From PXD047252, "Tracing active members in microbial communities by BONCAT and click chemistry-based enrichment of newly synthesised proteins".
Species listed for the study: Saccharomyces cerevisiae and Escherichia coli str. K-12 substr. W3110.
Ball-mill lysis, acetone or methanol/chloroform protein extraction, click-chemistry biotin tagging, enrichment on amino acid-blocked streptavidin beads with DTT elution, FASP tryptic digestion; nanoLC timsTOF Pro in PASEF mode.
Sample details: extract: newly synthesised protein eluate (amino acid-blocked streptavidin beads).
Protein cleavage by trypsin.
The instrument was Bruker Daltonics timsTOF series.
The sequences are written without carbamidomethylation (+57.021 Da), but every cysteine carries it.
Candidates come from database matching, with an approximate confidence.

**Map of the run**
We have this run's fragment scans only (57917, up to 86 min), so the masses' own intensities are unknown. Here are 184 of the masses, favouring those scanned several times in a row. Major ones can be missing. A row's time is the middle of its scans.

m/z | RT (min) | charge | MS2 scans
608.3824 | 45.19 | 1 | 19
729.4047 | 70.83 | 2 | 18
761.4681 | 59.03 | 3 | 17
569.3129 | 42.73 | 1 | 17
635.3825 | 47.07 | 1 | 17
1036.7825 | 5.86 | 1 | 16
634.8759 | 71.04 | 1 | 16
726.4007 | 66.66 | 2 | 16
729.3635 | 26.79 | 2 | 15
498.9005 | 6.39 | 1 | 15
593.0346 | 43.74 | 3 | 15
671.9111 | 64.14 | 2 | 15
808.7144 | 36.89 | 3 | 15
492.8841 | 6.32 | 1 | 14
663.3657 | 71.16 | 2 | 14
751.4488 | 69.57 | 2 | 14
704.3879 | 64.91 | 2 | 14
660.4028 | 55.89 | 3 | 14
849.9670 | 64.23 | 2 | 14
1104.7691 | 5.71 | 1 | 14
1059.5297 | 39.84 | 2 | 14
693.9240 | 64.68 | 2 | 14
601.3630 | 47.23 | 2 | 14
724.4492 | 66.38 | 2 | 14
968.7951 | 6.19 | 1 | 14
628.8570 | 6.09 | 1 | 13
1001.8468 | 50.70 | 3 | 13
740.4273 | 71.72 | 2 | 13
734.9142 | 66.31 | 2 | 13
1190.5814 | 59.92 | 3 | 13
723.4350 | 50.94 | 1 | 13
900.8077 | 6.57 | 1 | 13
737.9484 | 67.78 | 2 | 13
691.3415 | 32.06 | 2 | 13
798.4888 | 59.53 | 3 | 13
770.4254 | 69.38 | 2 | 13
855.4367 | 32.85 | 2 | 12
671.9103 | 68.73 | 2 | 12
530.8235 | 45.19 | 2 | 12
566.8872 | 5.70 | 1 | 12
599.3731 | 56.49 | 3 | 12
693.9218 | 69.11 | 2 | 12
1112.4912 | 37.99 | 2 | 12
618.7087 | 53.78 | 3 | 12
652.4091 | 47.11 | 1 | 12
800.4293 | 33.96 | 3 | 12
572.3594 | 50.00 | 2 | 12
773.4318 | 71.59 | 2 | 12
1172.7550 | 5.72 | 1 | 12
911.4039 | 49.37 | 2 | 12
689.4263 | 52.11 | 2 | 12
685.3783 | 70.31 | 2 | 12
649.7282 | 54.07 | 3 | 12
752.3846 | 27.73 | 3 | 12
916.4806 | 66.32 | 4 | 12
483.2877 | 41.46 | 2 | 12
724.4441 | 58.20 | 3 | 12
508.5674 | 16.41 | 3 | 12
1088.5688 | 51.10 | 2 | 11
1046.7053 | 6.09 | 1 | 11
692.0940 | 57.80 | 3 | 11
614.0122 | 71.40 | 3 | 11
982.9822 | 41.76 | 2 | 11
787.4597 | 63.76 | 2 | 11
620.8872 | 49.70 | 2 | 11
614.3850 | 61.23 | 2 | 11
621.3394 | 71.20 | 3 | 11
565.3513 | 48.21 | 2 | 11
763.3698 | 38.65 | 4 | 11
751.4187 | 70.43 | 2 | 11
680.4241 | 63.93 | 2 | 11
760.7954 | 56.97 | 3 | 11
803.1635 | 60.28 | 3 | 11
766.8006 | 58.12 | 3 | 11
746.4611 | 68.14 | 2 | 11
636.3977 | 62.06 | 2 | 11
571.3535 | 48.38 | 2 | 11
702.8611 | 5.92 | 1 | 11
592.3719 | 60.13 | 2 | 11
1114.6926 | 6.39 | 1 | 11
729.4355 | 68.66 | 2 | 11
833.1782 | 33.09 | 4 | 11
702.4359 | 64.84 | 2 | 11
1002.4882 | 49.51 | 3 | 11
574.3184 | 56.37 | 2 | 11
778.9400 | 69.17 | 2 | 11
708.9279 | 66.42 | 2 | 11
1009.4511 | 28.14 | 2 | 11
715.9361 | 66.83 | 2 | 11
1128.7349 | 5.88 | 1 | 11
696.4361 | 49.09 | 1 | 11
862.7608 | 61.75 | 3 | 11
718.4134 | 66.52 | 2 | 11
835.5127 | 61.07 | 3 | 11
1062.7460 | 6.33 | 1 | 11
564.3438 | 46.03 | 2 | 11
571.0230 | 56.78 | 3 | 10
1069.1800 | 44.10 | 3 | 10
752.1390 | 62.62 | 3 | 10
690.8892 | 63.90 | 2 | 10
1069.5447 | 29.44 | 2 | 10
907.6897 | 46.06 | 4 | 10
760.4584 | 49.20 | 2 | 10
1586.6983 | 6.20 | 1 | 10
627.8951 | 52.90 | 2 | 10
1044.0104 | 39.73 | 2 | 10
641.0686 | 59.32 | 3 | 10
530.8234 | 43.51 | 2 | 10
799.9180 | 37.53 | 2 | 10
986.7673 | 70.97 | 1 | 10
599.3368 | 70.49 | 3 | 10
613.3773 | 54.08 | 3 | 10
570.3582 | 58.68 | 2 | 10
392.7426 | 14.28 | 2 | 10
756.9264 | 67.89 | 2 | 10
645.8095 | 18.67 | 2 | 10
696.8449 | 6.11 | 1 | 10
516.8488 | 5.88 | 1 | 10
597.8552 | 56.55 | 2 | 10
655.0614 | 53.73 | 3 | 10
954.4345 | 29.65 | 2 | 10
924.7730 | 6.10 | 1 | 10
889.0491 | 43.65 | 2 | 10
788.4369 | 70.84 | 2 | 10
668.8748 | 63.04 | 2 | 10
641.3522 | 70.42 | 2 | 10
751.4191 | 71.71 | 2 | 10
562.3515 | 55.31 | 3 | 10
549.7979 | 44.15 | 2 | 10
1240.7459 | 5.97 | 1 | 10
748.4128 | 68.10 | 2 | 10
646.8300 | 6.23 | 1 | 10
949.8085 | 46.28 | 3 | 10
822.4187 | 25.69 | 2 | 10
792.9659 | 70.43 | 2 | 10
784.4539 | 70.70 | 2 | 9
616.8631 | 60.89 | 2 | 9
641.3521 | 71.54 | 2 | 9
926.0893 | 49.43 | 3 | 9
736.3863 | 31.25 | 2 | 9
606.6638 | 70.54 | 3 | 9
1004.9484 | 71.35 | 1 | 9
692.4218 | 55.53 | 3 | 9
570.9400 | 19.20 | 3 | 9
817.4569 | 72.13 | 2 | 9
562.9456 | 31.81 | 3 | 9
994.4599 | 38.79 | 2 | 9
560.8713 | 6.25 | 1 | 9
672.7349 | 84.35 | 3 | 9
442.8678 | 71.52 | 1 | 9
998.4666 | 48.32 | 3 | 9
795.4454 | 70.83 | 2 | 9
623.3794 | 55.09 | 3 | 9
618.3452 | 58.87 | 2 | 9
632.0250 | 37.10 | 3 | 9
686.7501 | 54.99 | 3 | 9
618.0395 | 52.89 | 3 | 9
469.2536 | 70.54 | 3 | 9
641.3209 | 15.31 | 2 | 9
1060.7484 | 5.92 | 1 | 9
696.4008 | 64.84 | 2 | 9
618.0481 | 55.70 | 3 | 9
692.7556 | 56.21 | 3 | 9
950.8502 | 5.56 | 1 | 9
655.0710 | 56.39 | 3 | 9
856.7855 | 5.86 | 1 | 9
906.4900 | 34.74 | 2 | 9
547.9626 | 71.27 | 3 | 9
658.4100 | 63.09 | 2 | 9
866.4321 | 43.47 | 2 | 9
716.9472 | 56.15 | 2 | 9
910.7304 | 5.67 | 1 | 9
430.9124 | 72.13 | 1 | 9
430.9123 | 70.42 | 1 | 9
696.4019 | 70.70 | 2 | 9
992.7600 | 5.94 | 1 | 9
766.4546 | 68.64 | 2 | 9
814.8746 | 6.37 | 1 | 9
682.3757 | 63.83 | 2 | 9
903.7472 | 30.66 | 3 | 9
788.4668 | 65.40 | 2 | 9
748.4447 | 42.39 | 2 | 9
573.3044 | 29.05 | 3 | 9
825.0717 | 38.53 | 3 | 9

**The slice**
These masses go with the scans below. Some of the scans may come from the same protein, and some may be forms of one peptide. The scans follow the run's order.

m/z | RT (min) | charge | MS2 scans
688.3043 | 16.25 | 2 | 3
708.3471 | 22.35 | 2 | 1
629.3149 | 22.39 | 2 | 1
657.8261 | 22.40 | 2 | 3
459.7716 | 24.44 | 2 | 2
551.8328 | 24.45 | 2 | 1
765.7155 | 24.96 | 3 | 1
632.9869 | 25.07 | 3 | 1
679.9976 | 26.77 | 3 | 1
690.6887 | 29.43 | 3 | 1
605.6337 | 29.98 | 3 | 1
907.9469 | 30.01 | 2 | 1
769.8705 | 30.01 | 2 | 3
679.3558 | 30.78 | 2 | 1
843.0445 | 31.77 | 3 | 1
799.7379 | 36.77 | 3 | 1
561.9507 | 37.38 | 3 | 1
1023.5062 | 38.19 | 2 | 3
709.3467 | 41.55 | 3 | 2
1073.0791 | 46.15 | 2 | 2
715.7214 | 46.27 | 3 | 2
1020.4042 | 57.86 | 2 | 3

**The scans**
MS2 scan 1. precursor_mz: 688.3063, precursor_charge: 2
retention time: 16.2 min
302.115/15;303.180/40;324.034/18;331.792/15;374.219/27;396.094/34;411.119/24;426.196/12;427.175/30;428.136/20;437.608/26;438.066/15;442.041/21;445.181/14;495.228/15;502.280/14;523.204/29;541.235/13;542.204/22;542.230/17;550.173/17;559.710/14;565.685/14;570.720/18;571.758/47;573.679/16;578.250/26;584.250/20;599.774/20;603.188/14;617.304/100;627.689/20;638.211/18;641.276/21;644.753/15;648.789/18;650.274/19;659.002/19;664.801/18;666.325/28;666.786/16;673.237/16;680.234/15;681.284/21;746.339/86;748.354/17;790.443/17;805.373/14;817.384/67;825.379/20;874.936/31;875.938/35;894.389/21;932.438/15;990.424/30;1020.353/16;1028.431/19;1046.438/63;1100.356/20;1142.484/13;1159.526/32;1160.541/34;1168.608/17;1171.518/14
Fragment ions:
303.180 → y2 +QR
374.219 → y3 +A
502.280 → y4 +Q
617.304 → y5 +D
746.339 → y6 +E
817.384 → y7 +A
1046.438 → y9 +ND
1159.526 → y10 +L
1028.431 → y9-H2O
1142.484 → y10-NH3
571.758 → y10-NH3^2+
426.196 → b4-H2O
427.175 → b4-NH3
541.235 → b5-H2O
542.204 → b5-NH3
Candidates, best first:
- SELNDAEDQAQR (99%)

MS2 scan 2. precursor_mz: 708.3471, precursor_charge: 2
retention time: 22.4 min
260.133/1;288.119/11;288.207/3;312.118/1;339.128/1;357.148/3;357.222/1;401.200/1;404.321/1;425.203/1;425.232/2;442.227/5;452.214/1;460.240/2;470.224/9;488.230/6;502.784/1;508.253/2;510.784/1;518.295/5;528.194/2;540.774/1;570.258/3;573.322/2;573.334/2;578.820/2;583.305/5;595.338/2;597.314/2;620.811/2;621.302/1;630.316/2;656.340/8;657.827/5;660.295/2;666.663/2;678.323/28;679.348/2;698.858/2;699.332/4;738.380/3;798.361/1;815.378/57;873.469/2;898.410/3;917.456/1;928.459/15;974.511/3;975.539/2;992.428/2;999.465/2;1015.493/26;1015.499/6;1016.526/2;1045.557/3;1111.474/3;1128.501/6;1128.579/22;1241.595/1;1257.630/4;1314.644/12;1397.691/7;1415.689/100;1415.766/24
Fragment ions:
288.207 → y2 +LR
518.295 → y4 +TE
678.323 → y5 +C
815.378 → y6 +H
928.459 → y7 +I
1015.499 → y8 +S
508.253 → y8^2+
1128.579 → y9 +L
1257.630 → y10 +E
1314.644 → y11 +G
657.827 → y11^2+
288.119 → b3 +TGE
401.200 → b4 +L
488.230 → b5 +S
738.380 → b7 +IH
898.410 → b8 +C
999.465 → b9 +T
1128.501 → b10 +E
1241.595 → b11 +L
621.302 → b11^2+
798.361 → y6-NH3
620.811 → y10-NH3^2+
470.224 → b5-H2O
583.305 → b6-H2O
460.240 → a5
699.332 → prec-H2O^2+
1415.689 → prec
Candidates, best first:
- TGELSIHCTELR (99%)

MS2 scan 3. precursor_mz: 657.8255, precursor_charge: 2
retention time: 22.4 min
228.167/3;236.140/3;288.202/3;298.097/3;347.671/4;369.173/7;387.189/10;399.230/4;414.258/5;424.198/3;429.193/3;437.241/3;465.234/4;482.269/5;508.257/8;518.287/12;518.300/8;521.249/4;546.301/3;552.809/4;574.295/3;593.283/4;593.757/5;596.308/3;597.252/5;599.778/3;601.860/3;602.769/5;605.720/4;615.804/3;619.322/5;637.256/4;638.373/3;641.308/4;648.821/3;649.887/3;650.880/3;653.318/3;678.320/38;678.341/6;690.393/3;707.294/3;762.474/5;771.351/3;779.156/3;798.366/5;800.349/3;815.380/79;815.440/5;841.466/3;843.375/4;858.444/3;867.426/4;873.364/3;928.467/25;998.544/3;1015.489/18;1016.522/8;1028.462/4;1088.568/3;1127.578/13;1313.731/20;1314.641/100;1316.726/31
Relative to scan 2, the neutral mass is about 101.04 Da lighter. Shared peaks include scan 2's y2, y4, y5, y6, y7, y8 and y8^2+. Shifted by that mass: that scan's b5 to 387.189 (b4 here).
Fragment ions:
288.202 → y2 +LR
518.287 → y4 +TE
678.320 → y5 +C
815.380 → y6 +H
928.467 → y7 +I
1015.489 → y8 +S
508.257 → y8^2+
387.189 → b4
399.230 → y3-H2O
798.366 → y6-NH3
369.173 → b4-H2O
482.269 → b5-H2O
619.322 → b6-H2O
648.821 → prec-H2O^2+
1314.641 → prec
Candidates, best first:
- GELSIHCTELR (99%)

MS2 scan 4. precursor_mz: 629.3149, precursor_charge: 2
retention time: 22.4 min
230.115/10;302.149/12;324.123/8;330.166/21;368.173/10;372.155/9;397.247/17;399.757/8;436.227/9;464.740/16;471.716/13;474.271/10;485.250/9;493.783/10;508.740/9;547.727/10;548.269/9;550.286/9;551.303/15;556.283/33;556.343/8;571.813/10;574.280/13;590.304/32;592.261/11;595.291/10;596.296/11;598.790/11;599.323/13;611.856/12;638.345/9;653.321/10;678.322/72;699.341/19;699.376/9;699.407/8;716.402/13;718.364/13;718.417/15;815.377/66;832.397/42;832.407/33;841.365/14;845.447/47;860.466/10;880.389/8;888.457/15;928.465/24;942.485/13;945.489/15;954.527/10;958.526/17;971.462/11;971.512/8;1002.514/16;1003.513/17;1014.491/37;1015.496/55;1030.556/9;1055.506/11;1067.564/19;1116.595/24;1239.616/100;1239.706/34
Against scan 3, the neutral mass is about 57.02 Da lighter. Shared peaks include that scan's y5, y6, y7 and y8. Shifted by that mass: scan 3's b4 to 330.166 (b3 here).
Fragment ions:
678.322 → y5
815.377 → y6 +H
928.465 → y7 +I
464.740 → y7^2+
1015.496 → y8 +S
330.166 → b3 +ELS
556.283 → y9-NH3^2+
Candidates, best first:
- ELSIHCTELR (65%)

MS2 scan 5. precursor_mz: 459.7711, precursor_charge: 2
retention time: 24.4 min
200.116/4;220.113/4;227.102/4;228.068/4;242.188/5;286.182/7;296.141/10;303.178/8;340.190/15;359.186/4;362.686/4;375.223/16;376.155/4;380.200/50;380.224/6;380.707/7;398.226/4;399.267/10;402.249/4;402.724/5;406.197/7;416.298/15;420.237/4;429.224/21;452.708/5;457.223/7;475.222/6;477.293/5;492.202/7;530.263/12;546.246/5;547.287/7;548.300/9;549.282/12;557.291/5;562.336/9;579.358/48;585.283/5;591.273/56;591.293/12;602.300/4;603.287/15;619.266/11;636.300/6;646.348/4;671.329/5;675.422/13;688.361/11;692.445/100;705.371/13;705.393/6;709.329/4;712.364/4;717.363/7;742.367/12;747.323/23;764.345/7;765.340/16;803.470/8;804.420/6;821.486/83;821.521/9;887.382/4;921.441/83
Fragment ions:
416.298 → y3 +LKR
579.358 → y4 +Y
692.445 → y5 +L
821.486 → y6 +E
227.102 → b2 +PE
340.190 → b3 +L
399.267 → y3-NH3
562.336 → y4-NH3
675.422 → y5-NH3
803.470 → y6-H2O
406.197 → int. ELY
Candidates, best first:
- PELYLKR (95%)

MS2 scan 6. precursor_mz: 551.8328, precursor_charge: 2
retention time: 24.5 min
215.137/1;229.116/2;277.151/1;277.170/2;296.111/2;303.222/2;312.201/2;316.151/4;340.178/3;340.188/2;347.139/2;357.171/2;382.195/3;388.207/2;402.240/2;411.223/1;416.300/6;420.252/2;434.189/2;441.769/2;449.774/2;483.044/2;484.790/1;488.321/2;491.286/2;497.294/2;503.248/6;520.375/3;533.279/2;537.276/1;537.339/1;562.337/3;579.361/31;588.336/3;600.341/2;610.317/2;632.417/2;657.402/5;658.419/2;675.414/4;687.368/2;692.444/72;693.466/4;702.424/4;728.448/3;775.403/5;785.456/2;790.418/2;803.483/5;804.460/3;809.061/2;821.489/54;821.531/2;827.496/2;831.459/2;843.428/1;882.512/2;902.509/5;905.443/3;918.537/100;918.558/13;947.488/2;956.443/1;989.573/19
Relative to scan 5, this peptide measures about 184.12 Da heavier. Shared peaks include scan 5's y3, y4, y5 and y6. Shifted by that mass: scan 5's b2 to 411.223 (b4 here).
Fragment ions:
416.300 → y3 +LKR
579.361 → y4 +Y
692.444 → y5 +L
821.489 → y6 +E
918.537 → y7 +P
989.573 → y8 +A
411.223 → b4
687.368 → b6 +LY
562.337 → y4-NH3
675.414 → y5-NH3
803.483 → y6-H2O
804.460 → y6-NH3
402.240 → y6-H2O^2+
340.188 → int. PEL
503.248 → int. PELY
Candidates, best first:
- IAPELYLKR (99%)

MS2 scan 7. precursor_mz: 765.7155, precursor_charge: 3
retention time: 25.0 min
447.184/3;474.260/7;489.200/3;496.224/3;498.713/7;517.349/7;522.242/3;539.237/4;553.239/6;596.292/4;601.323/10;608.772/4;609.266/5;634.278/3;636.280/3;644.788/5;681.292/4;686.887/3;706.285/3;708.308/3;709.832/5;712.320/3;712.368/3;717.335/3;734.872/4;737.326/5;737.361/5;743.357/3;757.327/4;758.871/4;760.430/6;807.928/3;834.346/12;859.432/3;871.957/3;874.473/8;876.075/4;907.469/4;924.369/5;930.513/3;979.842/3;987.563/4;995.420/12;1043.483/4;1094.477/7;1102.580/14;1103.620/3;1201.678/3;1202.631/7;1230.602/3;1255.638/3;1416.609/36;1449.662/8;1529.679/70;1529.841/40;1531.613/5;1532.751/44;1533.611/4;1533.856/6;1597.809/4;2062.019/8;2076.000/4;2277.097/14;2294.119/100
Fragment ions:
517.349 → y4
760.430 → y6 +NE
874.473 → y7 +N
987.563 → y8 +L
1102.580 → y9 +D
601.323 → y10^2+ +V
807.928 → y15^2+
871.957 → y16^2+ +Q
907.469 → y17^2+ +A
553.239 → b5
681.292 → b6 +Q
924.369 → b9 +GAD
995.420 → b10 +A
1094.477 → b11 +V
1597.809 → y15-NH3
2062.019 → y19-NH3
489.200 → b10-H2O^2+
539.237 → b11-NH3^2+
Candidates, best first:
- SEQHAQGADAVVDLNNELKTR (99%)

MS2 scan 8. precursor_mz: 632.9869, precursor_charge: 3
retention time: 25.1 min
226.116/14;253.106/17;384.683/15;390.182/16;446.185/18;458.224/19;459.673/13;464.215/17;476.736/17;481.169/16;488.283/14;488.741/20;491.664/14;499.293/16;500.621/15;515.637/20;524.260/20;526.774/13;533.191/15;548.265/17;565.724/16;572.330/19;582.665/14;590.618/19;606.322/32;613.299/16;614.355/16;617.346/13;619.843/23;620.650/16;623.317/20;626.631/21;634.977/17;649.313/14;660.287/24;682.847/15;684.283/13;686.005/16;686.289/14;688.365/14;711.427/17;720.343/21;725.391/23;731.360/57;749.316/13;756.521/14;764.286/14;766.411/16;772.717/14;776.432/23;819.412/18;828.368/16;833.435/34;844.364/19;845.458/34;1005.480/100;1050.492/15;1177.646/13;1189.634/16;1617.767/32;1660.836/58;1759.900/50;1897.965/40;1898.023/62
Fragment ions:
649.313 → y6
720.343 → y7 +A
833.435 → y8 +L
1189.634 → y11 +DKL
1660.836 → y16
1759.900 → y17 +V
446.185 → y4-H2O
524.260 → b10-NH3^2+
Candidates, best first:
- HVGGDELDKLLAGKDSDK (90%)

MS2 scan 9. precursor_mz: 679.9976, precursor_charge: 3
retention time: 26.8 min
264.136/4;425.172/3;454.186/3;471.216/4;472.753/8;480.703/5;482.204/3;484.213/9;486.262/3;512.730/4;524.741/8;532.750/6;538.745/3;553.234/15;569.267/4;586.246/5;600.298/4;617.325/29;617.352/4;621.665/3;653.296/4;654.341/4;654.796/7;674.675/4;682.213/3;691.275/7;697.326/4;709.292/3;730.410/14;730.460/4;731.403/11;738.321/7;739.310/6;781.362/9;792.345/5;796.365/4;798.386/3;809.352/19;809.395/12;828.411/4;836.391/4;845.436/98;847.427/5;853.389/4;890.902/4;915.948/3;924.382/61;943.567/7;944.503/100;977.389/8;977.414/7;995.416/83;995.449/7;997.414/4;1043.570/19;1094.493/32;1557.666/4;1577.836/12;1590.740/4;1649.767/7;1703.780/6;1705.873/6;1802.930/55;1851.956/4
Against scan 7, the neutral mass is about 257.15 Da lighter. The peaks in common include that scan's b5, b9, b10 and b11. Moved by the same mass, divided by the ion's charge: that scan's y7 to 617.325 (y5 here), y8 to 730.410 (y6 here), y9 to 845.436 (y7 here), y10^2+ to 472.753 (y8^2+ here).
Fragment ions:
617.325 → y5
730.410 → y6 +L
845.436 → y7 +D
944.503 → y8 +V
472.753 → y8^2+
1043.570 → y9 +V
847.427 → y16^2+
482.204 → b4
553.234 → b5 +A
738.321 → b7 +QG
809.352 → b8 +A
924.382 → b9 +D
995.416 → b10 +A
1094.493 → b11 +V
654.796 → b13^2+ +VD
1649.767 → b16 +LNN
486.262 → y4-NH3
600.298 → y5-NH3
828.411 → y7-NH3
454.186 → b9-NH3^2+
977.414 → b10-H2O
538.745 → b11-H2O^2+
781.362 → a8
471.216 → int. LNNE
Candidates, best first:
- SEQHAQGADAVVDLNNELK (99%)

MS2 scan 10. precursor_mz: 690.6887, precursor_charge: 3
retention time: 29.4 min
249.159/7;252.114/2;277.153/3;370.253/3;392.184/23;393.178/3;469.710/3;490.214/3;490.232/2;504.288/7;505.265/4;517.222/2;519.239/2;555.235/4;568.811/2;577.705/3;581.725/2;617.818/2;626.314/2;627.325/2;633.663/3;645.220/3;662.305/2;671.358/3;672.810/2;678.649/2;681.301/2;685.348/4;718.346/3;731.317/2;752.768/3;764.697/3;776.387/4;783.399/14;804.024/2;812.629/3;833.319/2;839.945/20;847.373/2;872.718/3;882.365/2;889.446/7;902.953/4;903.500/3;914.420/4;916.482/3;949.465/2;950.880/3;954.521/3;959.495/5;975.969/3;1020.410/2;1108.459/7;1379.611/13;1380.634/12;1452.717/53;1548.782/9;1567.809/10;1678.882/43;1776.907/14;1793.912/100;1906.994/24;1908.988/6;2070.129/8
Fragment ions:
504.288 → y8^2+
568.811 → y9^2+ +E
1452.717 → y12 +SND
783.399 → y13^2+ +I
1678.882 → y14 +L
839.945 → y14^2+
1793.912 → y15 +D
1906.994 → y16 +L
277.153 → b2 +YL
392.184 → b3 +D
505.265 → b4 +L
718.346 → y12-NH3^2+
1548.782 → y13-NH3
249.159 → a2
Candidates, best first:
- YLDLISNDESRNTFKVR (99%)

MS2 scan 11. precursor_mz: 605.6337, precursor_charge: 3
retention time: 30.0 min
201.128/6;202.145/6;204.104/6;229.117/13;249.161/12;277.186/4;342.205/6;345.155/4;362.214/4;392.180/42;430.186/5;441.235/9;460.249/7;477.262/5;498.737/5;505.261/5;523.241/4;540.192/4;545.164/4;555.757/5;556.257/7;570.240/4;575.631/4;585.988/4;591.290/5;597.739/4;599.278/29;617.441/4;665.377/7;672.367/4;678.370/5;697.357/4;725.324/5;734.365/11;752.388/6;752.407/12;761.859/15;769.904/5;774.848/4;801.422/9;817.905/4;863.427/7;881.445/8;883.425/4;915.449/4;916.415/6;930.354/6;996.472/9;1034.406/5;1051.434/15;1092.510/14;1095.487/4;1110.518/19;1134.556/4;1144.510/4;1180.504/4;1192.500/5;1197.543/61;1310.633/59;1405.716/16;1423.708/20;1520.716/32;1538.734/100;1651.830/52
Compared with scan 10, the neutral mass is about 255.16 Da lighter. Recurring here: scan 10's b3 and b4. Moved by the same mass, divided by the ion's charge: that scan's y9^2+ to 441.235 (y7^2+ here), y12 to 1197.543 (y10 here), y14 to 1423.708 (y12 here), y15 to 1538.734 (y13 here), y16 to 1651.830 (y14 here).
Fragment ions:
665.377 → y5
752.407 → y6 +S
881.445 → y7 +E
441.235 → y7^2+
996.472 → y8 +D
498.737 → y8^2+
1110.518 → y9 +N
555.757 → y9^2+
1197.543 → y10 +S
599.278 → y10^2+
1310.633 → y11 +I
1423.708 → y12 +L
1538.734 → y13 +D
1651.830 → y14 +L
392.180 → b3 +YLD
505.261 → b4 +L
863.427 → y7-H2O
1092.510 → y9-H2O
1180.504 → y10-NH3
1405.716 → y12-H2O
1520.716 → y13-H2O
817.905 → y14-NH3^2+
801.422 → b7-H2O
249.161 → a2
229.117 → int. LD
Candidates, best first:
- YLDLISNDESRNTFK (99%)

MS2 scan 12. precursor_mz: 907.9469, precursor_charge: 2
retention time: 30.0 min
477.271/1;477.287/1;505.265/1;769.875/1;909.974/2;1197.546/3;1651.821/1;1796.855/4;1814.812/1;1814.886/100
The same neutral mass as scan 11, in a different charge state and at about the same time. Shared peaks include that scan's b4, y10 and y14.
Fragment ions:
1197.546 → y10
769.875 → y13^2+ +DLI
1651.821 → y14 +L
505.265 → b4
477.271 → a4
1814.886 → prec
Candidates, best first:
- YLDLISNDESRNTFK (90%)

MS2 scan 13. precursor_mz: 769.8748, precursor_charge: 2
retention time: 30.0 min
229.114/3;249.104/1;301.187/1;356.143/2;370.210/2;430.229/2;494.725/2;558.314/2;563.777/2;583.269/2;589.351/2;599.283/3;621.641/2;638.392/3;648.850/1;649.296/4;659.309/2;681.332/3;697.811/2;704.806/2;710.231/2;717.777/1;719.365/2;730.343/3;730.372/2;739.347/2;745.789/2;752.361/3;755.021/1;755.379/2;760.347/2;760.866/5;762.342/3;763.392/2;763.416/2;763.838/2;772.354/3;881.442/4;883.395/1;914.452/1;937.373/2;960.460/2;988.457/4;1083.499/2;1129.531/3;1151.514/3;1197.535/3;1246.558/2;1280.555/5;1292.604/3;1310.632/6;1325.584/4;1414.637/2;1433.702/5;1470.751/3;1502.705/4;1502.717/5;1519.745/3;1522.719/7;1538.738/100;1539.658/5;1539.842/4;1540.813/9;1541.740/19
Fragment ions: no ion series assigned
Candidates, best first: no confident match

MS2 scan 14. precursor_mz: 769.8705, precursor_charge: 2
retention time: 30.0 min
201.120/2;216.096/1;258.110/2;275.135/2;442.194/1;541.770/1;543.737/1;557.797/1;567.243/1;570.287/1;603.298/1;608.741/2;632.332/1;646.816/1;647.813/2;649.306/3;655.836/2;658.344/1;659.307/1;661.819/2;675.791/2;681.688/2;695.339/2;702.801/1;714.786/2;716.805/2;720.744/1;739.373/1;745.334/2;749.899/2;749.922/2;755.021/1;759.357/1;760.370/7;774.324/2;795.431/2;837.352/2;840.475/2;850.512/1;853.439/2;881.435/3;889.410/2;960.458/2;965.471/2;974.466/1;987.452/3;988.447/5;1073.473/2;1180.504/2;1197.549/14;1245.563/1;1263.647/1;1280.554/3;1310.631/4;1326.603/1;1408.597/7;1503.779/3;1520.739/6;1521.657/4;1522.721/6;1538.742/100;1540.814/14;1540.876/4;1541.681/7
Fragment ions:
881.435 → y7
1197.549 → y10 +SND
1310.631 → y11 +I
1245.563 → b11
1180.504 → y10-NH3
646.816 → y11-H2O^2+
201.120 → a2
1538.742 → prec
Candidates, best first:
- DLISNDESRNTFK (45%)

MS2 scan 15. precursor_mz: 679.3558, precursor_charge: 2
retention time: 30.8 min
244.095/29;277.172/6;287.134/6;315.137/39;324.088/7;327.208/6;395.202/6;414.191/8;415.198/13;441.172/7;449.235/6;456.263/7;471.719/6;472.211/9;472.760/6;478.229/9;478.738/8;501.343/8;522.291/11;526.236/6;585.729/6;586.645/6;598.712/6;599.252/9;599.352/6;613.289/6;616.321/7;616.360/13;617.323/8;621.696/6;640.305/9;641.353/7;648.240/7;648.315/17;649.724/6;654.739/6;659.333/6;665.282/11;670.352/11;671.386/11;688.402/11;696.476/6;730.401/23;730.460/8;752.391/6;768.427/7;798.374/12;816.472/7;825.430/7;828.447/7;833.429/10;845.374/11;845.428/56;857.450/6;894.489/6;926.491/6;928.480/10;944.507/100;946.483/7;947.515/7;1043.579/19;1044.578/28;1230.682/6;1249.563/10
Relative to scan 9, the neutral mass is about 680.27 Da lighter. Shared peaks include that scan's y5, y6, y7, y8, y8^2+ and y9.
Fragment ions:
617.323 → y5
730.401 → y6 +L
845.428 → y7 +D
944.507 → y8 +V
472.760 → y8^2+
1043.579 → y9 +V
522.291 → y9^2+
244.095 → b3 +GAD
414.191 → b5 +AV
926.491 → y8-H2O
670.352 → prec-H2O^2+
Candidates, best first:
- GADAVVDLNNELK (90%)

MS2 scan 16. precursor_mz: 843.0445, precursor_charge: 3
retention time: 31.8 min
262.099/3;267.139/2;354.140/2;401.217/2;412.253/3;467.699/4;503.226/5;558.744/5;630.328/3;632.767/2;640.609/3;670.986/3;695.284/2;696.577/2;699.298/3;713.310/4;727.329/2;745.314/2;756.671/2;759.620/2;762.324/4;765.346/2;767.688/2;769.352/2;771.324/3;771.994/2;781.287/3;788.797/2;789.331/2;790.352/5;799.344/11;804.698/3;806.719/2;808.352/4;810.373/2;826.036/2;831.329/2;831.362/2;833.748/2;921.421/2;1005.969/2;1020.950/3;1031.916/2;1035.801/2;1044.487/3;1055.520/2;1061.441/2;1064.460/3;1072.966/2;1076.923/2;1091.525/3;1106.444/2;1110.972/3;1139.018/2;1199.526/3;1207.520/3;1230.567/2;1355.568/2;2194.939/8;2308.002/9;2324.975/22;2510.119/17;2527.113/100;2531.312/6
Fragment ions:
804.698 → y21^3+
354.140 → b3 +DHT
467.699 → b8^2+
503.226 → b9^2+ +A
2324.975 → b20
558.744 → b10-H2O^2+
632.767 → b11-NH3^2+
2308.002 → b20-NH3
2527.113 → prec
Candidates, best first:
- DHTSDQLHAEFDGKENEELEAL (35%)

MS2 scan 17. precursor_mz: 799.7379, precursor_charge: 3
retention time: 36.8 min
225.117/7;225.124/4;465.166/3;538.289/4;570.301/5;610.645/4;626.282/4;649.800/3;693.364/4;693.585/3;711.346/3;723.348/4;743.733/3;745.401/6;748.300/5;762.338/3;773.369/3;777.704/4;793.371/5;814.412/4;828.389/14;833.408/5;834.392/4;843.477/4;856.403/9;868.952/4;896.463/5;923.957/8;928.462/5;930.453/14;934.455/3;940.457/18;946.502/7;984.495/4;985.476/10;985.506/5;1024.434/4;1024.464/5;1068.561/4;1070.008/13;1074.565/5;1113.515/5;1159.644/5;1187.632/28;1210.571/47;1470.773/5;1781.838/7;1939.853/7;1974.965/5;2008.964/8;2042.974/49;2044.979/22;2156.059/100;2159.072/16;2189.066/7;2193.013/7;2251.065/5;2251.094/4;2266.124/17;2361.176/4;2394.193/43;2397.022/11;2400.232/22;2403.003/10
Fragment ions:
828.389 → y6
984.495 → y8 +GV
1113.515 → y9 +E
1210.571 → y10 +P
940.457 → y16^2+
2042.974 → y17 +Y
2156.059 → y18 +L
1074.565 → b9
1187.632 → b10 +L
1470.773 → b13 +PEG
923.957 → b16^2+ +VYN
2251.094 → b19 +EQF
1070.008 → y18-NH3^2+
2266.124 → y19-H2O
225.124 → b2-NH3
1159.644 → a10
985.506 → y8 iso1
Candidates, best first:
- IQLYVARDDLPEGVYNEQFK (99%)

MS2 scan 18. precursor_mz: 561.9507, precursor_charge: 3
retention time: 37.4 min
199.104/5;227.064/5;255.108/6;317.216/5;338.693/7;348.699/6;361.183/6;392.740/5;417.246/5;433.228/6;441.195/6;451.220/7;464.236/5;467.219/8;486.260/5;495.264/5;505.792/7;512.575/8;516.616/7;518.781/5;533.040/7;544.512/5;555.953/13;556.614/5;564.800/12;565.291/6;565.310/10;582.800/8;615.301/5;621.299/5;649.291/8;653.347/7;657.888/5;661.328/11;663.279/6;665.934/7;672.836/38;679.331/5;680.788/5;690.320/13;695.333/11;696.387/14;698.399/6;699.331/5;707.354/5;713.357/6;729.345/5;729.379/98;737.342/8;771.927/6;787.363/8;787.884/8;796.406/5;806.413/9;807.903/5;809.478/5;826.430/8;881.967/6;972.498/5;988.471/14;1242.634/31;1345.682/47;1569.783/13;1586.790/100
Fragment ions:
696.387 → y6
348.699 → y6^2+
972.498 → y8 +FE
564.800 → y9^2+ +R
672.836 → y11^2+ +TD
729.379 → y12^2+ +I
1586.790 → y13 +E
988.471 → b8
1569.783 → y13-NH3
695.333 → b6-NH3
555.953 → prec-H2O^3+
Candidates, best first:
- PEITDRFEFFIGGR (85%)

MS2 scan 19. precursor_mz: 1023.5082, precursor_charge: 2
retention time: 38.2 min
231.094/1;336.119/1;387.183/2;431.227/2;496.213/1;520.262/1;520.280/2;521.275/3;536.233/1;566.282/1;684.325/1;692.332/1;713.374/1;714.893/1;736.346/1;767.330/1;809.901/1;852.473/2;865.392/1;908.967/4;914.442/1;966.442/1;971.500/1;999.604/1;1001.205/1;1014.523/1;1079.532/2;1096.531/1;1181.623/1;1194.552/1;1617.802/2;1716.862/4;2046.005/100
Fragment ions:
520.280 → y4
852.473 → y7 +FGK
1181.623 → y10 +TLD
1716.862 → y15
231.094 → b2 +TE
865.392 → b8
966.442 → b9 +T
1079.532 → b10 +L
1194.552 → b11 +D
2046.005 → prec
Candidates, best first:
- TEVTYGDVTLDFGKPFEK (90%)

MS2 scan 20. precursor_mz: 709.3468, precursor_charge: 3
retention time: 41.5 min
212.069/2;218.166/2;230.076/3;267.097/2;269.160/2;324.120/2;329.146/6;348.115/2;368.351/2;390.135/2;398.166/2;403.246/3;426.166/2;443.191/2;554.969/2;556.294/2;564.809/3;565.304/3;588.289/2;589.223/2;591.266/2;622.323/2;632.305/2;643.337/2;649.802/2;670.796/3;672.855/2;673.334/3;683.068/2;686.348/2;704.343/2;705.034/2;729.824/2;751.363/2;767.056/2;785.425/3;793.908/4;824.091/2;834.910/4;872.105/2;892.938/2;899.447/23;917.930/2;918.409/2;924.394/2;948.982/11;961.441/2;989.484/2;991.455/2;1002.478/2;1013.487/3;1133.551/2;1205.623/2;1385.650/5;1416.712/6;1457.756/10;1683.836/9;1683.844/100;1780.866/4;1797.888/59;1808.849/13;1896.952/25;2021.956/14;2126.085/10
Fragment ions:
564.809 → y9^2+
622.323 → y10^2+ +D
1457.756 → y12 +IT
793.908 → y13^2+ +E
1683.844 → y14 +P
1797.888 → y15 +N
899.447 → y15^2+
1896.952 → y16 +V
948.982 → y16^2+
230.076 → b2 +ND
329.146 → b3 +V
443.191 → b4 +N
556.294 → y9-NH3^2+
1780.866 → y15-NH3
212.069 → b2-H2O
426.166 → b4-NH3
Candidates, best first:
- NDVNPEITDRFEFFIGGR (90%)

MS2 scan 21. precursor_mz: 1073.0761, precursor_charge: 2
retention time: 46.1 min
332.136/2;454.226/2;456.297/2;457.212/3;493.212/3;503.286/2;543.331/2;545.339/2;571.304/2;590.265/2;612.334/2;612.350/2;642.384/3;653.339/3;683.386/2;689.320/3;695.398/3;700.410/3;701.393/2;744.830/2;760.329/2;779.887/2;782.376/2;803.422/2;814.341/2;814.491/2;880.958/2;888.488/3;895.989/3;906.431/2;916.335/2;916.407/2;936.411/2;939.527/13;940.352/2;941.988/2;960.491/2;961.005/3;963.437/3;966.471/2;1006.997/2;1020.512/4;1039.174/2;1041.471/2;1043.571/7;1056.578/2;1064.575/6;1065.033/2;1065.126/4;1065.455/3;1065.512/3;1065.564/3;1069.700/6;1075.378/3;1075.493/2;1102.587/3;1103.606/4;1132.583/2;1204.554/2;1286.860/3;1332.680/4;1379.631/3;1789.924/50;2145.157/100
Fragment ions:
456.297 → y4
543.331 → y5 +S
642.384 → y6 +V
939.527 → y9 +PAE
1102.587 → y10 +Y
1332.680 → y12 +TE
700.410 → b6
1043.571 → b9 +ITE
683.386 → b6-NH3
1064.575 → prec-NH3^2+
2145.157 → prec
Candidates, best first:
- LIQPTFITEYPAEVSPLAR (80%)

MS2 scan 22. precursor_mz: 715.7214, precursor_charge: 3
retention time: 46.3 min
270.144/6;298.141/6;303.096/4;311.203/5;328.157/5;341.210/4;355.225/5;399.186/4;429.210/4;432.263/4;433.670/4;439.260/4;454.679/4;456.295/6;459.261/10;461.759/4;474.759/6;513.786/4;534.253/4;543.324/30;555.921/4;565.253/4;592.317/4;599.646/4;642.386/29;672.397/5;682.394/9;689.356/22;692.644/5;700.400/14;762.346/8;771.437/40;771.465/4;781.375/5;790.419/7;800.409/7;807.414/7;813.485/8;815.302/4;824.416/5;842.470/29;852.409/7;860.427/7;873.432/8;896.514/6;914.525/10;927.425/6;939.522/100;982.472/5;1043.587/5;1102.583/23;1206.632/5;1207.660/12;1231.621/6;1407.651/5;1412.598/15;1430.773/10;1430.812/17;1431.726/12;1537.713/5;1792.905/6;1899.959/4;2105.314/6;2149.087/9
Fragment ions:
456.295 → y4
543.324 → y5 +S
642.386 → y6 +V
771.437 → y7 +E
842.470 → y8 +A
939.522 → y9 +P
1102.583 → y10 +Y
1231.621 → y11 +E
700.400 → b6
813.485 → b7 +I
914.525 → b8 +T
1043.587 → b9 +E
1206.632 → b10 +Y
439.260 → y4-NH3
461.759 → y9-NH3^2+
682.394 → b6-H2O
896.514 → b8-H2O
298.141 → int. PAE
459.261 → int. PTFI
Candidates, best first:
- LIQPTFITEYPAEVSPLAR (99%)

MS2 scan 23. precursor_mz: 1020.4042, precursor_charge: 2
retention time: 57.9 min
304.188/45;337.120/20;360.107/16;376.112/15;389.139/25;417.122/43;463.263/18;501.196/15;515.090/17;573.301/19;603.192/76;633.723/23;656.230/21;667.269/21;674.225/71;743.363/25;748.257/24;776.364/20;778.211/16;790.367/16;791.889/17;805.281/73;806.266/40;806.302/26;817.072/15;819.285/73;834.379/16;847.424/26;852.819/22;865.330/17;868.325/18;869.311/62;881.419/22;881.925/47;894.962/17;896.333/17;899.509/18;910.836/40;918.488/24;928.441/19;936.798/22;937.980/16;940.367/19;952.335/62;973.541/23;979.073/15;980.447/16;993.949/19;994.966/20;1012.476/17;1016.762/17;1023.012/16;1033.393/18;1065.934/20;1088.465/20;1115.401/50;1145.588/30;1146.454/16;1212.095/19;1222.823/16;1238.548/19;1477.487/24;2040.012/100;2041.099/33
Fragment ions:
304.188 → y3 +TAL
1088.465 → y9
603.192 → b6
674.225 → b7 +A
805.281 → b8 +M
952.335 → b9 +F
1115.401 → b10 +Y
360.107 → int. DDE
Candidates, best first:
- DAGDDEAMFYDEDYVTAL (90%)

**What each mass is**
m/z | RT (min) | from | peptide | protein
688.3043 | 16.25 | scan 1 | SELNDAEDQAQR | lysS
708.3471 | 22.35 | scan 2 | TGELSIHCTELR | lysS (or a close relative)
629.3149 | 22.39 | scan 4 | ELSIHCTELR (uncertain) | lysS (or a close relative), if the peptide is right
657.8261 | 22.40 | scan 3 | GELSIHCTELR | lysS (or a close relative)
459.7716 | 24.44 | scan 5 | PELYLKR | lysS (or a close relative)
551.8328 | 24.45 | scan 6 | IAPELYLKR | lysS (or a close relative)
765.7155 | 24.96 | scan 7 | SEQHAQGADAVVDLNNELKTR | lysS
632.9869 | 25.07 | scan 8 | HVGGDELDKLLAGKDSDK | phoU
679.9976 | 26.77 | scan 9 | SEQHAQGADAVVDLNNELK | lysS
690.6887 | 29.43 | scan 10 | YLDLISNDESRNTFKVR | lysS
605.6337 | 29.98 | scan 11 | YLDLISNDESRNTFK | lysS
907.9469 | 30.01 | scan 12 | YLDLISNDESRNTFK | lysS
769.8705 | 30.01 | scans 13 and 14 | DLISNDESRNTFK (only a guess) | lysS, if the peptide is right
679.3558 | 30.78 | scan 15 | GADAVVDLNNELK | lysS
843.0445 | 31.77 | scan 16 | DHTSDQLHAEFDGKENEELEAL (only a guess) | lysS, if the peptide is right
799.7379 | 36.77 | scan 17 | IQLYVARDDLPEGVYNEQFK | lysS
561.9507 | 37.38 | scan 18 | PEITDRFEFFIGGR | lysS (or a close relative)
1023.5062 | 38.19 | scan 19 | TEVTYGDVTLDFGKPFEK | lysS
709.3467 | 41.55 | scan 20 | NDVNPEITDRFEFFIGGR | lysS (or a close relative)
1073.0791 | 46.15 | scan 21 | LIQPTFITEYPAEVSPLAR (uncertain) | lysS (or a close relative), if the peptide is right
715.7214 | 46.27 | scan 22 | LIQPTFITEYPAEVSPLAR | lysS (or a close relative)
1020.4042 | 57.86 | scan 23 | DAGDDEAMFYDEDYVTAL | lysS

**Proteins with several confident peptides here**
- Scans 1, 2, 3, 5, 6, 7, 9, 10, 11, 12, 15, 17, 18, 19, 20, 22 and 23: 16 peptides of Lysine--tRNA ligase (lysS, P0A8N3). These scans cover residues 2-22, 95-114, 133-144, 171-187, 238-246, 309-326, 384-402, 404-421, 428-439 and 448-465 of its 505 residues. 7 of the peptides could also come from a close relative. Scans 4, 14, 16 and 21 may belong here too.